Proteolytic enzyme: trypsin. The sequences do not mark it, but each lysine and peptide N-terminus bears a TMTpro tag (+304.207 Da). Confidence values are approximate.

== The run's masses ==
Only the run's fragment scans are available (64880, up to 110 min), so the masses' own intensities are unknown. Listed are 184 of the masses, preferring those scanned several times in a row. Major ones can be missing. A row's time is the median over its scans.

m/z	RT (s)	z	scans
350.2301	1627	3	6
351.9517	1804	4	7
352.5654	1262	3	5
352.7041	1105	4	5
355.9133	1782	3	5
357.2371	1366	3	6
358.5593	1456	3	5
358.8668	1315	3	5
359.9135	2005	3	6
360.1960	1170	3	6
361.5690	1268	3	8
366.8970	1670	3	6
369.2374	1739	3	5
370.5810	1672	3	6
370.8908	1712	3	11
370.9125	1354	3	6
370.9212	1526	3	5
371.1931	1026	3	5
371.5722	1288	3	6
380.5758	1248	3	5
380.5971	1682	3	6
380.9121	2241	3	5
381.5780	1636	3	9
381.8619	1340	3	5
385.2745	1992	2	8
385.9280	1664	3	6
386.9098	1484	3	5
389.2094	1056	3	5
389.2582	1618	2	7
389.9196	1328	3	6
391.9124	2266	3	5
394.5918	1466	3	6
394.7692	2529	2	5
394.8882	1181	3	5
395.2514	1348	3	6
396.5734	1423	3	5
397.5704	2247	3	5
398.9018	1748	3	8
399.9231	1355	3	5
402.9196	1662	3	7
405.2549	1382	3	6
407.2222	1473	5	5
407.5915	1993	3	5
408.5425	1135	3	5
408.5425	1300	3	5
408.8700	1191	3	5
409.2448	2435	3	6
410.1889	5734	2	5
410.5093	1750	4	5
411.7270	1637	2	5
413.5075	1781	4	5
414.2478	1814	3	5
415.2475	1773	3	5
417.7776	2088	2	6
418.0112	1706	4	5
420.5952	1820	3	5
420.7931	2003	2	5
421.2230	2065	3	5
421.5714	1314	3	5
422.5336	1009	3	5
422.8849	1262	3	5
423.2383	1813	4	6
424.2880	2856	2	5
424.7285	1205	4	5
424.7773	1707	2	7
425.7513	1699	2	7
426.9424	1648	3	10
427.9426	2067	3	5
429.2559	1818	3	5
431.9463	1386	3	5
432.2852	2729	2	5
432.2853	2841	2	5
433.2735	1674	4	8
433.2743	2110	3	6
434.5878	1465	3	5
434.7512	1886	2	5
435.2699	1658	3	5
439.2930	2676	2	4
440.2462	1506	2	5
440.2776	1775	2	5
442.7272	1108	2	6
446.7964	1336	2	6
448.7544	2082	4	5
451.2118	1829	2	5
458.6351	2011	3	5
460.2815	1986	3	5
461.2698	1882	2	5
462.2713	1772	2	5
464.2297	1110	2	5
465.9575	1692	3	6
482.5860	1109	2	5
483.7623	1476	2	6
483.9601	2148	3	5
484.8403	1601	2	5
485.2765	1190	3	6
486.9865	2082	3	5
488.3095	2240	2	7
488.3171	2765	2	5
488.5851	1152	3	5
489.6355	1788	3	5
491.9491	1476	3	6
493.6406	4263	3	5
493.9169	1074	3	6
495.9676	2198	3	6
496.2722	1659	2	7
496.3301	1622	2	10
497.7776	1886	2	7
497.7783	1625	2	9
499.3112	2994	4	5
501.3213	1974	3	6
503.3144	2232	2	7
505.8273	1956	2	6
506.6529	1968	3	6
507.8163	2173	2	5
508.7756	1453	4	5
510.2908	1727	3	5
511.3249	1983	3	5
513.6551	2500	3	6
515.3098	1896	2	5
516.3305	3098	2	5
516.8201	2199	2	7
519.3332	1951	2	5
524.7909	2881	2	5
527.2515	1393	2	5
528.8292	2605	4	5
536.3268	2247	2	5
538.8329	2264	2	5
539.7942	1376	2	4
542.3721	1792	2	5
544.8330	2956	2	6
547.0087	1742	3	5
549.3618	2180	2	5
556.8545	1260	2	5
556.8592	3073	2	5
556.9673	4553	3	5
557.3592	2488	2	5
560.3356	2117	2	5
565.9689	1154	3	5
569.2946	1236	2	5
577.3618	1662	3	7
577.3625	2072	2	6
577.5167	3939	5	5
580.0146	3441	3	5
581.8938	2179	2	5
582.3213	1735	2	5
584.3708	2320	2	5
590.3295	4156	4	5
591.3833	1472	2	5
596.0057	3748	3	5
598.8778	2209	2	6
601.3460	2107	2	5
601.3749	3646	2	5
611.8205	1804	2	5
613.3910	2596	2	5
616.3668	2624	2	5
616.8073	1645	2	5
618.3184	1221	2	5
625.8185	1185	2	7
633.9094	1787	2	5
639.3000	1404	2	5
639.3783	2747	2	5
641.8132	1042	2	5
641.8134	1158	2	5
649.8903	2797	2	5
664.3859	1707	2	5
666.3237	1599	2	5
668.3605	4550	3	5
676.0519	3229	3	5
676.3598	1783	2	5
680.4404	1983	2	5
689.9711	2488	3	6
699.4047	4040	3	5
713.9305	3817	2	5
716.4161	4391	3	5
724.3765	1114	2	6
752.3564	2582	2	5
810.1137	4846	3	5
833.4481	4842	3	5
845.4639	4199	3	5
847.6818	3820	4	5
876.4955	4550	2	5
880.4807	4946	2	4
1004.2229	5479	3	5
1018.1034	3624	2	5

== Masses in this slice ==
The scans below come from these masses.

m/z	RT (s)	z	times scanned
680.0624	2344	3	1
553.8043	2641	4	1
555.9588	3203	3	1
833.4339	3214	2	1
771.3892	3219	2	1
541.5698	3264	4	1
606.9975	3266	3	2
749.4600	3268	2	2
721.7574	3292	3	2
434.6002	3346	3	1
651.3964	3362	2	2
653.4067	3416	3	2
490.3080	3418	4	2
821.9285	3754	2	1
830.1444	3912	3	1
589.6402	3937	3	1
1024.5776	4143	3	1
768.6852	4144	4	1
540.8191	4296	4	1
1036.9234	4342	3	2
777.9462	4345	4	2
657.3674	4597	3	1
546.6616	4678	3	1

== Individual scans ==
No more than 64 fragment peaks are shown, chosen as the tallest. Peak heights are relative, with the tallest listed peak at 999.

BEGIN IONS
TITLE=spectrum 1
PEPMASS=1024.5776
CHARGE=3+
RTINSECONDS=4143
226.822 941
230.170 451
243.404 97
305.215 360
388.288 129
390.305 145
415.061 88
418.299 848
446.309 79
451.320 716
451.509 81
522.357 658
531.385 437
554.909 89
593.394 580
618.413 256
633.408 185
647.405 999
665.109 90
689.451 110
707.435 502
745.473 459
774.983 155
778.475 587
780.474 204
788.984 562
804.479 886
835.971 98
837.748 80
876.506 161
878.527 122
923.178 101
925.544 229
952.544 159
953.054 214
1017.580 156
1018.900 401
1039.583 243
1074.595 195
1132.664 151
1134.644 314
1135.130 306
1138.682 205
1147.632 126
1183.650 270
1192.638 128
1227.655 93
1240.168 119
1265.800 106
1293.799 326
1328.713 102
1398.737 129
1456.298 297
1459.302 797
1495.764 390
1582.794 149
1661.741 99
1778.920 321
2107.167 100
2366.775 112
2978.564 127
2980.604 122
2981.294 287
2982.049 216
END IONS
Interpreted peaks: whole tag 305.215; a1 390.305; b1 418.299; y1 451.320; y2 522.357; b2 531.385; y3 593.394; b3 618.413; b7^2 647.405; b4 689.451; y4 707.435; b9^2 745.473; y5 778.475; b10-NH3^2 780.474; b10^2 788.984; b5 804.479; y6 925.544; b13^2 952.544; b13^2 M+1 953.054; prec-NH3^3 1018.900; y7 1039.583; y16^2 1134.644; b16^2 1147.632; y18^2 1227.655; b18^2 1240.168; a7 1265.800; b7 1293.799; y10 1398.737; y11 1495.764; y12 1582.794; y14 1778.920
Match: LISADGKPVSPTEENFANAAK
Estimated probability: 99%

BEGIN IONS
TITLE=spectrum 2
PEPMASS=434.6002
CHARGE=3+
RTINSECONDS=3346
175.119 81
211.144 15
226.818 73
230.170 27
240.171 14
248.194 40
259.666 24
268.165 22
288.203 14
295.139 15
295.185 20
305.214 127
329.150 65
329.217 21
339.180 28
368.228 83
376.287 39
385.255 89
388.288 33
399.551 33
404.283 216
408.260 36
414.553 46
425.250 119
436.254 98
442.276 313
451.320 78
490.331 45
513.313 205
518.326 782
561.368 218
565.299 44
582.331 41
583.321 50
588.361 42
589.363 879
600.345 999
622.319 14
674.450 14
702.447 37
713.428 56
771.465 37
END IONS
Interpreted peaks: y1 175.119; internal-PI 211.144; internal-GPI 268.165; y2 288.203; whole tag 305.214; y3-NH3 368.228; a1 376.287; y3 385.255; b1 404.283; y4-NH3 425.250; y4 442.276; a2 490.331; y5 513.313; b2 518.326; a3 561.368; y6-H2O 582.331; y6-NH3 583.321; b3 589.363; y6 600.345; a4 674.450; b4 702.447; y7 713.428; b5-H2O 771.465
Match: VNAISAGPIR
Estimated probability: 99%

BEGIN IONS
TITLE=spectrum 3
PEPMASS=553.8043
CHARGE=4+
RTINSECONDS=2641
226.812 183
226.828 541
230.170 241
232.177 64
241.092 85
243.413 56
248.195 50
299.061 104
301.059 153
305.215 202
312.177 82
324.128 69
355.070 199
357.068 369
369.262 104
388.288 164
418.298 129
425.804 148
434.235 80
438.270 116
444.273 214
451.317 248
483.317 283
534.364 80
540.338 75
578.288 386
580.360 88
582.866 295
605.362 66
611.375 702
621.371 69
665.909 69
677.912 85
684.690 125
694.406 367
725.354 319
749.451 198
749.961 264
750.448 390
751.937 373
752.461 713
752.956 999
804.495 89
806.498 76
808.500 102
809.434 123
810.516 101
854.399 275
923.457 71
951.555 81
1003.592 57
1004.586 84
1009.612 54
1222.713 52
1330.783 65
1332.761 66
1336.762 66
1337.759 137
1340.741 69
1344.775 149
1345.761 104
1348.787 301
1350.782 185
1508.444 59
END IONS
Interpreted peaks: whole tag 305.215; internal-GHE 324.128; b1^2 369.262; b2^2 425.804; y4 434.235; y6 578.288; b5^2 582.866; b6^2 611.375; y7 725.354; y8 854.399
Match: KIQADGHEFGSTTGR
Estimated probability: 99%

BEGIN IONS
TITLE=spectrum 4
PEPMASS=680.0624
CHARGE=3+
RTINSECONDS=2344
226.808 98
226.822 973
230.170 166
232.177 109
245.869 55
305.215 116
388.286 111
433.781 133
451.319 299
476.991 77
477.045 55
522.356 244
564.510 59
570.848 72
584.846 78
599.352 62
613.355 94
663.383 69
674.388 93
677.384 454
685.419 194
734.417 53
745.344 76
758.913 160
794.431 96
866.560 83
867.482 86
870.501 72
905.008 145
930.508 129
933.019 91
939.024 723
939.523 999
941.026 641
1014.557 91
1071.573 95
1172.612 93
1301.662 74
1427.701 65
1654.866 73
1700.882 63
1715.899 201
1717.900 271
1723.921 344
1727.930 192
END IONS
Interpreted peaks: whole tag 305.215; b2^2 433.781; y1 451.319; y2 522.356; b6^2 584.846; b7^2 613.355; prec-NH3^3 674.388; b8^2 677.384; y3 685.419; b9^2 758.913; b10^2 794.431; b2 866.560; y5 870.501; y6-H2O 939.523; y7 1014.557; y8 1071.573; y9 1172.612; y10 1301.662
Match: KQ[Deamidated]TGGSGQYAK
Estimated probability: 99%

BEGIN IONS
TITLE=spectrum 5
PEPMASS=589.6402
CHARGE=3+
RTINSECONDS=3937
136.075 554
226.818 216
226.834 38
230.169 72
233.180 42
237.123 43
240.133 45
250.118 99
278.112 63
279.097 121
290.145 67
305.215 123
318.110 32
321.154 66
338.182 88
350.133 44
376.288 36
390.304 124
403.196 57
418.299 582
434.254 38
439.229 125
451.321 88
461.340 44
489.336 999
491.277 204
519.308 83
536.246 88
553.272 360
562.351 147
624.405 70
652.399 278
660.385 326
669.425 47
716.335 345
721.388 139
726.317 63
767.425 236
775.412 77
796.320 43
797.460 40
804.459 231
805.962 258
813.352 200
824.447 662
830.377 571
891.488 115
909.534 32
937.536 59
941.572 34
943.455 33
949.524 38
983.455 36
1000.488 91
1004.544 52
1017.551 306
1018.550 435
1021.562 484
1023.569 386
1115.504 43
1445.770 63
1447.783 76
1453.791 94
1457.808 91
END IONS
Interpreted peaks: Imm-Y 136.075; internal-NY-CO 250.118; internal-NY 278.112; internal-YD 279.097; whole tag 305.215; y2-NH3 321.154; y2 338.182; internal-AYD 350.133; a1 390.304; b1 418.299; y3 439.229; a2 461.340; b2 489.336; y4-NH3 536.246; y4 553.272; a3 624.405; b3 652.399; y5 716.335; b4 767.425; y6-NH3 813.352; b5 824.447; y6 830.377; a6 909.534; b6 937.536; y7 943.455; y8-NH3 983.455; y8 1000.488; y9 1115.504
Match: LAYDGLNYNTYR
Estimated probability: 99%
Apparently also in the isolation window: VDAMVALR, 2+, precursor 589.85. Ions: b2 519.308; y6 660.385; b4 721.388; y7 775.412; b6 891.488

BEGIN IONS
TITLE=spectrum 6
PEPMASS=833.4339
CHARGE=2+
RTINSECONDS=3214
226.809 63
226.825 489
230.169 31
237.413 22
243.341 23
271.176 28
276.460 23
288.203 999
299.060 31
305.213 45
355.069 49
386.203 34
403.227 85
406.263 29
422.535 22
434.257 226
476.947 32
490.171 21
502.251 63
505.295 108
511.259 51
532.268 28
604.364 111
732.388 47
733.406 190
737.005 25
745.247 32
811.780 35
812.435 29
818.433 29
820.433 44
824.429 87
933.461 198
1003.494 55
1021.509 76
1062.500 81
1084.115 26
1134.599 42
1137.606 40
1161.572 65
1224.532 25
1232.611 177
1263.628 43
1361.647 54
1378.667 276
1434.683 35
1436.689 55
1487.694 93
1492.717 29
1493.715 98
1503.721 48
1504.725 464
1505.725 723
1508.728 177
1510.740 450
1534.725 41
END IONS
Interpreted peaks: y2-NH3 271.176; y2 288.203; whole tag 305.213; y3-NH3 386.203; y3 403.227; a1 406.263; b1 434.257; b2 505.295; y4 532.268; b3 604.364; y6 732.388; b4 733.406; b5 820.433; prec-H2O^2 824.429; y8 933.461; b7-H2O 1003.494; b7 1021.509; y9 1062.500; b8 1134.599; y10 1161.572; y11 1232.611; b9 1263.628; b10-NH3 1361.647; b10 1378.667
Match: EAVESNSIEDLR
Estimated probability: 99%

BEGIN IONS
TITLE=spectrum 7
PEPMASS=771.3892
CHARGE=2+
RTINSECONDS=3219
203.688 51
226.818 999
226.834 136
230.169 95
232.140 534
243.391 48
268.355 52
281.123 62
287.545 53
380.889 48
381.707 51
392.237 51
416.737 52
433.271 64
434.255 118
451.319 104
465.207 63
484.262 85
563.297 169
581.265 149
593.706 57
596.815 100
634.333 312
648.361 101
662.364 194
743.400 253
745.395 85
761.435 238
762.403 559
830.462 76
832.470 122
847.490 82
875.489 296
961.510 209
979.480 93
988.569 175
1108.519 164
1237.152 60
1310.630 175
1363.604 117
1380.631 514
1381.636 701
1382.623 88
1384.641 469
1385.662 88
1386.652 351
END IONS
Interpreted peaks: y2 232.140; b1 434.255; b2 563.297; y5 581.265; b3 662.364; b4 761.435; b5 832.470; b6 961.510; y9 979.480; y10 1108.519; b9 1310.630
Match: EEVVAEYADGR
Estimated probability: 99%

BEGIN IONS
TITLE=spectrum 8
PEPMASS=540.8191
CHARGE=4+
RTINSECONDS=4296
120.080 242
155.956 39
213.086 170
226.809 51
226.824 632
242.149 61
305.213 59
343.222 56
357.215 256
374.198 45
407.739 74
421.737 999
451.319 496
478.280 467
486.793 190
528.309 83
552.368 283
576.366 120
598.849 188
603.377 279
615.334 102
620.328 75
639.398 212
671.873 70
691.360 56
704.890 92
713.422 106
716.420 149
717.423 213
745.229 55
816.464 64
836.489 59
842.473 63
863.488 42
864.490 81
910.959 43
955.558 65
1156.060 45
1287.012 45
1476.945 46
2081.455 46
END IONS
Interpreted peaks: internal-PD 213.086; internal-IQ 242.149; whole tag 305.213; b4^2 357.215; b5^2 421.737; y1 451.319; b6^2 478.280; y2 552.368; b3 576.366; b8^2 598.849; y3 639.398; b10^2 704.890; b4 713.422; b5 842.473; b6 955.558
Match: GITHEIQIPDISTK
Estimated probability: 99%

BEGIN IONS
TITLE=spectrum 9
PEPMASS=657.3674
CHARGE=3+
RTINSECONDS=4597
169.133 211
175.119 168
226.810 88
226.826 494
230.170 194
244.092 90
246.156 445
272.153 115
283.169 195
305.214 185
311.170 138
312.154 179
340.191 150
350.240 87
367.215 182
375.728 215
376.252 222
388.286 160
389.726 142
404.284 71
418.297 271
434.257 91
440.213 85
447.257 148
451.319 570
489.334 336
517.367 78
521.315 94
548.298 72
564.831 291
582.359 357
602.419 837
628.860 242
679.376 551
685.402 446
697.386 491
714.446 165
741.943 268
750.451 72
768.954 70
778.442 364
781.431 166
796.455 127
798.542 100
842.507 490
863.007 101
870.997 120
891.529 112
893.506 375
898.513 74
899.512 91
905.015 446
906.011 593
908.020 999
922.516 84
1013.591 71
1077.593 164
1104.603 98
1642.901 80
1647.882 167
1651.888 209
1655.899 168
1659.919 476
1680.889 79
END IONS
Interpreted peaks: y2-NH3^2 283.169; whole tag 305.214; internal-PVD 312.154; y3-H2O^2 340.191; y4-H2O^2 389.726; b1 418.297; y5^2 447.257; y1 451.319; y2 582.359; b3 679.376; y3 697.386; b4-CH4SO 714.446; a4 750.451; b4 778.442; y4 796.455; b5 891.529; y5 893.506; b7-CH4SO 1013.591; b7 1077.593
Match: IM[Oxidation]NVLGEPVDMK
Estimated probability: 99%

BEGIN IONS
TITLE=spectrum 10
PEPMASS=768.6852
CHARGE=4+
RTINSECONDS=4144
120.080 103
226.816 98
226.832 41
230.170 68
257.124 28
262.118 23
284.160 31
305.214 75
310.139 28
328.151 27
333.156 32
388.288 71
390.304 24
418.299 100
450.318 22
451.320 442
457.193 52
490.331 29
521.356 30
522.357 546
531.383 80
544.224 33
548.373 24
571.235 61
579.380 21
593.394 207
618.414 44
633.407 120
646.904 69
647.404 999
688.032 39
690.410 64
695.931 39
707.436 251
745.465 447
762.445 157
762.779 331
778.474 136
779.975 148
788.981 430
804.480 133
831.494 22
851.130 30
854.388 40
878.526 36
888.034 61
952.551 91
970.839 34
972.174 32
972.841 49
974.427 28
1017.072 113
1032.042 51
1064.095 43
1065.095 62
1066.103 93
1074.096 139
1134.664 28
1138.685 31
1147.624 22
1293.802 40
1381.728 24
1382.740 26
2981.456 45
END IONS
The same neutral mass as scan 1, in a different charge state and at about the same time. Shared peaks include that scan's b10^2, b13^2, b16^2, y1, y2, y3, y4 and y5.
Interpreted peaks: Imm-F 120.080; internal-ANA 257.124; internal-NF 262.118; internal-PVS 284.160; whole tag 305.214; internal-PTE-H2O 310.139; internal-PTE 328.151; internal-NFA 333.156; a1 390.304; b1 418.299; y1 451.320; internal-PTEE 457.193; internal-GK 490.331; y2 522.357; b2 531.383; internal-PTEEN 571.235; y3 593.394; b3 618.414; b7^2 647.404; y4-NH3 690.410; b8^2 695.931; y4 707.436; b9^2 745.465; y5 778.474; b10-H2O^2 779.975; b10^2 788.981; b5 804.480; b12^2 888.034; b13^2 952.551; b14^2 1017.072; b15-H2O^2 1065.095; b15^2 1074.096; b16^2 1147.624; b7 1293.802
Match: LISADGKPVSPTEENFANAAK
Estimated probability: 99%

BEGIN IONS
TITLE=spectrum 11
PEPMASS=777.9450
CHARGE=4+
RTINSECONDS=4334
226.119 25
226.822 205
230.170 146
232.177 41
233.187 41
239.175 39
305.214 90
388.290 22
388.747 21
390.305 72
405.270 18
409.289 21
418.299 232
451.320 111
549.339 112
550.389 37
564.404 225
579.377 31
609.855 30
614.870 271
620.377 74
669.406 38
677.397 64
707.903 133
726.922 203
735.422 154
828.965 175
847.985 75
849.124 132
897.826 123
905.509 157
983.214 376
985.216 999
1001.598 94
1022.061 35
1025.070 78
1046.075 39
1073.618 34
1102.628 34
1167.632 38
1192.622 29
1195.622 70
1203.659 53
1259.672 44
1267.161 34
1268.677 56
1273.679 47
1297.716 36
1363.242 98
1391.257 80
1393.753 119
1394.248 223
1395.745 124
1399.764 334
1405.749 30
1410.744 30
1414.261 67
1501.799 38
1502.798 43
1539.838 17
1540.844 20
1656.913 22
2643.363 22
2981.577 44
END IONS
Interpreted peaks: whole tag 305.214; y4^2 388.747; a1 390.305; b1 418.299; y1 451.320; b2 549.339; y2 564.404; y8^2 614.870; b3 620.377; b7^2 669.406; b4 677.397; y10^2 707.903; b8^2 726.922; y14^3 735.422; y12^2 828.965; b10^2 847.985; b18^3 849.124; y19^3 897.826; b6 905.509; y6 1001.598; b14-NH3^2 1046.075; y14^2 1102.628; y12 1656.913
Match: IMAGIDKDIEGEARPQPDIK
Estimated probability: 99%

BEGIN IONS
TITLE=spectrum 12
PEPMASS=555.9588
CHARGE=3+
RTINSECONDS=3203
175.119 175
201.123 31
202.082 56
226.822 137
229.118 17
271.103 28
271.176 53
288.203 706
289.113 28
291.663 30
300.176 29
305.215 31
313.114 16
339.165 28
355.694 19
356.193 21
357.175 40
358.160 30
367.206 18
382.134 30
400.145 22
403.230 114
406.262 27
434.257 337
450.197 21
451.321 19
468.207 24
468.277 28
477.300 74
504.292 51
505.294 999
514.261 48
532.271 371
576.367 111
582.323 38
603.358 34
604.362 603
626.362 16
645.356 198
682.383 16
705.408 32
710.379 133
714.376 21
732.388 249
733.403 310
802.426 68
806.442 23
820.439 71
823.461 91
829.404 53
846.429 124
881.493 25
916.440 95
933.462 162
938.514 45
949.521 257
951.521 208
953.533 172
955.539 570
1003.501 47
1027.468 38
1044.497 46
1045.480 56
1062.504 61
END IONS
Same neutral mass as scan 6, in a different charge state and at about the same time. Shared peaks include that scan's b4, b5, y2, y3, y4, y6, y8 and y9.
Interpreted peaks: y1 175.119; internal-SI 201.123; internal-SN 202.082; internal-VE 229.118; internal-SNS-H2O 271.103; y2-NH3 271.176; y2 288.203; internal-SNS 289.113; whole tag 305.215; internal-IED 358.160; y3 403.230; a1 406.262; b1 434.257; a2 477.300; b2 505.294; y4-H2O 514.261; y4 532.271; a3 576.367; b3 604.362; y5 645.356; a4 705.408; y6-H2O 714.376; y6 732.388; b4 733.403; b5-H2O 802.426; b5 820.439; y7-NH3 829.404; y7 846.429; y8-NH3 916.440; y8 933.462; b7-H2O 1003.501; y9-H2O 1044.497; y9-NH3 1045.480; y9 1062.504
Match: EAVESNSIEDLR
Estimated probability: 99%

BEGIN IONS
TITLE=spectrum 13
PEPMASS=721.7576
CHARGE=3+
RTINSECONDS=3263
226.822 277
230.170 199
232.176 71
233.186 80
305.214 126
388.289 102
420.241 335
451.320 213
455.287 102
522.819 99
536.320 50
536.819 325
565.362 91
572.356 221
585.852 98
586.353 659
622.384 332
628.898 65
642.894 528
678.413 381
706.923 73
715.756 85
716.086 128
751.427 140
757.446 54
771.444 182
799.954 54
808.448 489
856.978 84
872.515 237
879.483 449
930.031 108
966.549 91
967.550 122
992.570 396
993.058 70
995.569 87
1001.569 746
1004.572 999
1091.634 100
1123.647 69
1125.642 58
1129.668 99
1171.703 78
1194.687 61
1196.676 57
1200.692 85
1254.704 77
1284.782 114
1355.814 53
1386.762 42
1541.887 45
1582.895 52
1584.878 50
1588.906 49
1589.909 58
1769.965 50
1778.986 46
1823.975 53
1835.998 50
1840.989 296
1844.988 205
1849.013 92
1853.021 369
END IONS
Interpreted peaks: whole tag 305.214; b1 420.241; y1 451.320; b3^2 455.287; b4^2 536.819; y2 565.362; b5^2 586.353; y3 622.384; b6^2 642.894; b7^2 678.413; b8^2 706.923; prec-H2O^3 715.756; prec-NH3^3 716.086; y4 751.427; b9^2 771.444; b10^2 799.954; y5 808.448; b11^2 856.978; y11^2 872.515; y6 879.483; y7 992.570; y8 1091.634; b5 1171.703; y9 1254.704; b6 1284.782; b7 1355.814; b9 1541.887
Match: DGKYVLAGEGNK
Estimated probability: 99%

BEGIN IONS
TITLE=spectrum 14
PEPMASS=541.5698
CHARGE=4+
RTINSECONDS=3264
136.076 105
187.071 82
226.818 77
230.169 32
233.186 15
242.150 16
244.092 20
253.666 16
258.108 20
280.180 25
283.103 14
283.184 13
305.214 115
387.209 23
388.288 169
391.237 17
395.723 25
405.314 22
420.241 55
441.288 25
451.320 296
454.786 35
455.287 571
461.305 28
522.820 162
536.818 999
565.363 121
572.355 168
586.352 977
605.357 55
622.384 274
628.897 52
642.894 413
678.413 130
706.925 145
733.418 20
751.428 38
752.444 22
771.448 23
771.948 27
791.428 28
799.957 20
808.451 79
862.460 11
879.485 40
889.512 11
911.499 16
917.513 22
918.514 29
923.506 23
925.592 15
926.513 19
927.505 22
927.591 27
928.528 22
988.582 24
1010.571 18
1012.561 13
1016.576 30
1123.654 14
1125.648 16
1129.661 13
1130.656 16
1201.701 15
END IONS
Same neutral mass as scan 13, at another charge and at about the same time. Shared peaks include scan 13's b9^2, b10^2, y1, y2, y3, y4, y5 and y6.
Interpreted peaks: Imm-Y 136.076; internal-GE 187.071; internal-LAG 242.150; internal-GEG 244.092; internal-AGE 258.108; y2^2 283.184; whole tag 305.214; y5-H2O^2 395.723; b1 420.241; y1 451.320; b3^2 455.287; b4^2 536.818; y2 565.363; b5^2 586.352; y3-NH3 605.357; y3 622.384; b6^2 642.894; b7^2 678.413; b8^2 706.925; y4-H2O 733.418; y4 751.428; b9^2 771.448; b9^2 M+1 771.948; y5-NH3 791.428; b10^2 799.957; y5 808.451; y6-NH3 862.460; y6 879.485
Match: DGKYVLAGEGNK
Estimated probability: 99%

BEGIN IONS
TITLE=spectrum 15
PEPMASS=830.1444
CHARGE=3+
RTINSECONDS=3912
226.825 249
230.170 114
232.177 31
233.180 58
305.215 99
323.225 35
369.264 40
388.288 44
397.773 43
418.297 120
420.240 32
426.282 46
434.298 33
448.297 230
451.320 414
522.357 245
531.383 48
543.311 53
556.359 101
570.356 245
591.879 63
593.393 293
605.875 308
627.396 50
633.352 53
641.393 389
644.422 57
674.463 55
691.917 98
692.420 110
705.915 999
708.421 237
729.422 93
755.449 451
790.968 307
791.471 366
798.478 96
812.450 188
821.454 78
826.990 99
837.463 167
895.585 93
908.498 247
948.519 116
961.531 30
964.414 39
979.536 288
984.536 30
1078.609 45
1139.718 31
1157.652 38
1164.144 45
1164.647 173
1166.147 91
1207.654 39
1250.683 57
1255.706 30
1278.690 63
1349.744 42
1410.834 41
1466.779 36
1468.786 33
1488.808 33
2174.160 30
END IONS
Interpreted peaks: whole tag 305.215; b1^2 369.264; b2^2 397.773; y1-NH3 434.298; b3^2 448.297; y1 451.320; y2 522.357; b5^2 570.356; y3 593.393; b6^2 605.875; b7^2 641.393; b8^2 705.915; y4 708.421; b9^2 755.449; b10^2 790.968; b10^2 M+1 791.471; y5 837.463; b3 895.585; y6 908.498; b13^2 948.519; y7-H2O 961.531; y7 979.536; y8 1078.609; y9 1207.654; y10 1278.690; b8 1410.834
Match: KGTPFAAQ[Deamidated]VAAEDAAK
Estimated probability: 99%

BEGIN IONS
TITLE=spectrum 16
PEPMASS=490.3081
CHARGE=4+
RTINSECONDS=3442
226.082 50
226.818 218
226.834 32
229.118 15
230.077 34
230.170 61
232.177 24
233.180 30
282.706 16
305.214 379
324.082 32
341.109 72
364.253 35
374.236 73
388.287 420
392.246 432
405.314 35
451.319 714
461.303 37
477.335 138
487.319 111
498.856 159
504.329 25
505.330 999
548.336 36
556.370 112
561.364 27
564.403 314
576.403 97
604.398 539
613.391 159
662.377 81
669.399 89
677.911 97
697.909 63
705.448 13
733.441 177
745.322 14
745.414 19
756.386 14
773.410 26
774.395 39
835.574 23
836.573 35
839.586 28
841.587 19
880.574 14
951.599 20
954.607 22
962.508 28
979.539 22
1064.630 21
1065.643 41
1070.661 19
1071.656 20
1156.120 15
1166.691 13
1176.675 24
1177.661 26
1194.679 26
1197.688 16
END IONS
Interpreted peaks: internal-VE 229.118; internal-ND 230.077; y2^2 282.706; whole tag 305.214; a1 364.253; b1 392.246; y1 451.319; a2 477.335; b2-H2O 487.319; y3^2 498.856; b2 505.330; internal-DK 548.336; y4^2 556.370; y2 564.403; a3 576.403; b3 604.398; y5^2 613.391; internal-NDK 662.377; y6-NH3^2 669.399; y6^2 677.911; b7^2 697.909; a4 705.448; b4 733.441; b6 962.508
Match: SLVENDKLK
Estimated probability: 99%

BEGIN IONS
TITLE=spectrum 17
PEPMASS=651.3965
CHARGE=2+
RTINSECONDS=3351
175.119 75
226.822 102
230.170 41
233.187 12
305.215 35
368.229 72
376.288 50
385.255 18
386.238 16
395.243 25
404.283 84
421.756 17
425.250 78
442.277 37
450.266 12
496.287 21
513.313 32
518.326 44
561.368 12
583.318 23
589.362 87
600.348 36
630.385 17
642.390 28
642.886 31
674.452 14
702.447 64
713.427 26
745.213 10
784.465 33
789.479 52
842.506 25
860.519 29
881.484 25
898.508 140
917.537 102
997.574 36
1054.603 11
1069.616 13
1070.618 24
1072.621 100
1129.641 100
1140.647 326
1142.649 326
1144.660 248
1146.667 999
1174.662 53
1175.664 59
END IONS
The same neutral mass as scan 2, at another charge and at about the same time. The peaks in common include that scan's b3, b4, y1, y3, y4, y5, y6 and y7.
Interpreted peaks: y1 175.119; whole tag 305.215; y3-NH3 368.229; a1 376.288; y3 385.255; b1 404.283; y4-NH3 425.250; y4 442.277; y5-NH3 496.287; y5 513.313; b2 518.326; a3 561.368; y6-NH3 583.318; b3 589.362; y6 600.348; prec-H2O^2 642.390; prec-NH3^2 642.886; a4 674.452; b4 702.447; y7 713.427; y8 784.465; b5 789.479; b6-H2O 842.506; b6 860.519; y9-NH3 881.484; y9 898.508; b7 917.537
Match: VNAISAGPIR
Estimated probability: 99%

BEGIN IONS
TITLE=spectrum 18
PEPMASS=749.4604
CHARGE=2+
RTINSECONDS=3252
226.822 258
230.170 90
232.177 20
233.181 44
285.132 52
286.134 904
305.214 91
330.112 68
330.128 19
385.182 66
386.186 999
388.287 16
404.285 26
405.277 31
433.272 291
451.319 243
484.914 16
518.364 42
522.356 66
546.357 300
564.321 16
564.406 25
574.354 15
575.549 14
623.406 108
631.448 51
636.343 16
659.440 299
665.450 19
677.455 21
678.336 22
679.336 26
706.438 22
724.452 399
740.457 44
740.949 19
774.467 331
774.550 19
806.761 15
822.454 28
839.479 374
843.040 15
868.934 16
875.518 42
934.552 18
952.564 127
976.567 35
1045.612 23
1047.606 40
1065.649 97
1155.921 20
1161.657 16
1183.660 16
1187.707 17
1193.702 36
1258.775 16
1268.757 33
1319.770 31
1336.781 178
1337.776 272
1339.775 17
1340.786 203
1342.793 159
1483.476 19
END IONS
Interpreted peaks: whole tag 305.214; a1 405.277; b1 433.272; y1 451.319; a2 518.364; y2 522.356; b2 546.357; y3 623.406; a3 631.448; b3 659.440; y4-H2O 706.438; y4 724.452; prec-H2O^2 740.457; prec-NH3^2 740.949; b4 774.467; y5-NH3 822.454; y5 839.479; b5 875.518; y6-H2O 934.552; y6 952.564; b6 976.567; b7 1047.606; y7 1065.649
Match: QLIN[Deamidated]TTAK
Estimated probability: 99%

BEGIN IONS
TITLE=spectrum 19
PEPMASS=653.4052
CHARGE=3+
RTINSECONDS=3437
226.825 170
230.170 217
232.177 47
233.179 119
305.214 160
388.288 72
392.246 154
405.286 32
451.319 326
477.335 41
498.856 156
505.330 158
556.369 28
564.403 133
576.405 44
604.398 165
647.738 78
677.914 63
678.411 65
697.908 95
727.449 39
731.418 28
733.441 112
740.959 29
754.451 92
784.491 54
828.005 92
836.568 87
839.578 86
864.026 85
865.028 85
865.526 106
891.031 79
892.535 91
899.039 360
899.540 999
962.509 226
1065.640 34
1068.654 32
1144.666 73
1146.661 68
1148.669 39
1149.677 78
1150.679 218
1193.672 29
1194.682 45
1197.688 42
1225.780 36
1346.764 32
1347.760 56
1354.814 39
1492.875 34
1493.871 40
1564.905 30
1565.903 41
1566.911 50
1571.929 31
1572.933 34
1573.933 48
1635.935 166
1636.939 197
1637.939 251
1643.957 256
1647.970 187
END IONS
Same neutral mass as scan 16, at another charge and at about the same time. Shared peaks include scan 16's b4, b6, b7^2, y1, y2, y3^2, y4^2 and y6^2.
Interpreted peaks: whole tag 305.214; b1 392.246; y1 451.319; a2 477.335; y3^2 498.856; b2 505.330; y4^2 556.369; y2 564.403; a3 576.405; b3 604.398; prec-NH3^3 647.738; y6^2 677.914; y6^2 M+1 678.411; b7^2 697.908; y7^2 727.449; b4 733.441; b8^2 754.451; b6 962.509; y5 1225.780; y6 1354.814
Match: SLVENDKLK
Estimated probability: 99%

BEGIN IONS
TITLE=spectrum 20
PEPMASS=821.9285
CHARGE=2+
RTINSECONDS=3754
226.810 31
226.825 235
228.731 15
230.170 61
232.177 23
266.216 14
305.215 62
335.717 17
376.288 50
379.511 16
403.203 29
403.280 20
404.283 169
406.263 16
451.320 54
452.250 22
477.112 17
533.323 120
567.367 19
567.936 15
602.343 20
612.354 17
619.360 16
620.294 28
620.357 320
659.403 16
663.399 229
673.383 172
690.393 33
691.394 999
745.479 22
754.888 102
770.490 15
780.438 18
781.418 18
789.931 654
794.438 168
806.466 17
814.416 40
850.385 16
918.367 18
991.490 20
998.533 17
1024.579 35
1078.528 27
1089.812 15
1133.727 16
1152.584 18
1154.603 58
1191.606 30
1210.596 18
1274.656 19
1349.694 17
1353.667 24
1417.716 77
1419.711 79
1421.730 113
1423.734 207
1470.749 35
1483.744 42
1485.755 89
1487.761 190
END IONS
Interpreted peaks: whole tag 305.215; y3 403.203; b1 452.250; b4-CH4SO 659.403; prec-CH4SO^2 789.931; b5-CH4SO 806.466; y8 991.490; b6 998.533; y9 1078.528; y10 1191.606
Match: M[Oxidation]LSAFQLENNR
Estimated probability: 90%

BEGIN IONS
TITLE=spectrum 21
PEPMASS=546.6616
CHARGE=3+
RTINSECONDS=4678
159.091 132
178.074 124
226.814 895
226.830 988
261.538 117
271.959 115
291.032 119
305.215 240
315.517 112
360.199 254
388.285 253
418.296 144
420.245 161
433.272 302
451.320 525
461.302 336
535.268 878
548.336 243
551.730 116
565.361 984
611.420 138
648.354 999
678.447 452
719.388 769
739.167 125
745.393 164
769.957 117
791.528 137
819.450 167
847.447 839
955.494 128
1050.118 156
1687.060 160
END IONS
Interpreted peaks: whole tag 305.215; b1 420.245; y1 451.320; b2 535.268; y2-NH3 548.336; y2 565.361; b3 648.354; y3 678.447; b4 719.388; y4 791.528; a5 819.450; b5 847.447
Match: DDIAQLLNK
Estimated probability: 99%

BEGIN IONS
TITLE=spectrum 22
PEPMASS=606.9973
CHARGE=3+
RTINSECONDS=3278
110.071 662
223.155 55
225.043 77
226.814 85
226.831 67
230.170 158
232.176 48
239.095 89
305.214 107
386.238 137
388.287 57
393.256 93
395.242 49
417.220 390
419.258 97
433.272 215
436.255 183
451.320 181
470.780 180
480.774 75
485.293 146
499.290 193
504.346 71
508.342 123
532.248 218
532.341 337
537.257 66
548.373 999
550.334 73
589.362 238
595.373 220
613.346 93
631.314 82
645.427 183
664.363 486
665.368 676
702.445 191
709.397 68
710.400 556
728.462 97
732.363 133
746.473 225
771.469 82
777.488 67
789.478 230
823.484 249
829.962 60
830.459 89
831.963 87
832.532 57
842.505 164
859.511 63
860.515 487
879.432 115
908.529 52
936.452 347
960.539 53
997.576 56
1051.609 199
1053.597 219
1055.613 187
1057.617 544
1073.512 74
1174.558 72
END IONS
Interpreted peaks: Imm-H 110.071; whole tag 305.214; y4 417.220; b1 433.272; b6^2 470.780; a2 504.346; y5 532.248; b2 532.341; y10^2 537.257; y6 631.314; b3 645.427; b4-H2O 728.462; y7 732.363; b4 746.473; y8 879.432; y9 936.452; y10 1073.512; y11 1174.558
Match: QVLTHGFTVDGQGR
Estimated probability: 99%

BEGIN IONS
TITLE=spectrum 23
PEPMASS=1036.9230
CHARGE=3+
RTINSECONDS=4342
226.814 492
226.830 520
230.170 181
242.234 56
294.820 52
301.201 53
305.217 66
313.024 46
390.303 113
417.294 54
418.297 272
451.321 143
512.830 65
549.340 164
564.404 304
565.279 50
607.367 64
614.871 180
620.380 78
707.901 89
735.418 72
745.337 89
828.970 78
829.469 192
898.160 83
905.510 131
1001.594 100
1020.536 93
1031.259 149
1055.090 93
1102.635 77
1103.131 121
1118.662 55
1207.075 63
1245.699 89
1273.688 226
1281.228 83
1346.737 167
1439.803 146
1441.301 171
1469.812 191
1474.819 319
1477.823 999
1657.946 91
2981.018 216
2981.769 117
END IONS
The same neutral mass as scan 11, at another charge and at about the same time. Shared peaks include scan 11's b6, y1, y2, y6, y8^2, y10^2, y12^2 and y14^2.
Interpreted peaks: whole tag 305.217; a1 390.303; b1 418.297; y1 451.321; b2 549.340; y2 564.404; y8^2 614.871; b3 620.380; y10^2 707.901; y12^2 828.970; b6 905.510; y6 1001.594; prec-NH3^3 1031.259; y14^2 1102.635; b15^2 1103.131
Match: IMAGIDKDIEGEARPQPDIK
Estimated probability: 99%

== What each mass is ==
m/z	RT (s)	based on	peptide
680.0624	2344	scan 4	KQ[Deamidated]TGGSGQYAK
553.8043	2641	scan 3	KIQADGHEFGSTTGR
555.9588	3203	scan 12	EAVESNSIEDLR
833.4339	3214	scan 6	EAVESNSIEDLR
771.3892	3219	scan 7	EEVVAEYADGR
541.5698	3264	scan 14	DGKYVLAGEGNK
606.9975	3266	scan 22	QVLTHGFTVDGQGR
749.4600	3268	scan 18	QLIN[Deamidated]TTAK
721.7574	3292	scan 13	DGKYVLAGEGNK
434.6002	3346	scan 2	VNAISAGPIR
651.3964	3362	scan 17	VNAISAGPIR
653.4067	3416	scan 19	SLVENDKLK
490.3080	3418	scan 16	SLVENDKLK
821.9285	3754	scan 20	M[Oxidation]LSAFQLENNR
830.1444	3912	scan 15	KGTPFAAQ[Deamidated]VAAEDAAK
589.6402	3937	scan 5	LAYDGLNYNTYR
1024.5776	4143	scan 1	LISADGKPVSPTEENFANAAK
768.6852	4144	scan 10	LISADGKPVSPTEENFANAAK
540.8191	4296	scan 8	GITHEIQIPDISTK
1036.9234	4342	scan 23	IMAGIDKDIEGEARPQPDIK
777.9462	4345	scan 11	IMAGIDKDIEGEARPQPDIK
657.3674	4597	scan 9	IM[Oxidation]NVLGEPVDMK
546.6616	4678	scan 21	DDIAQLLNK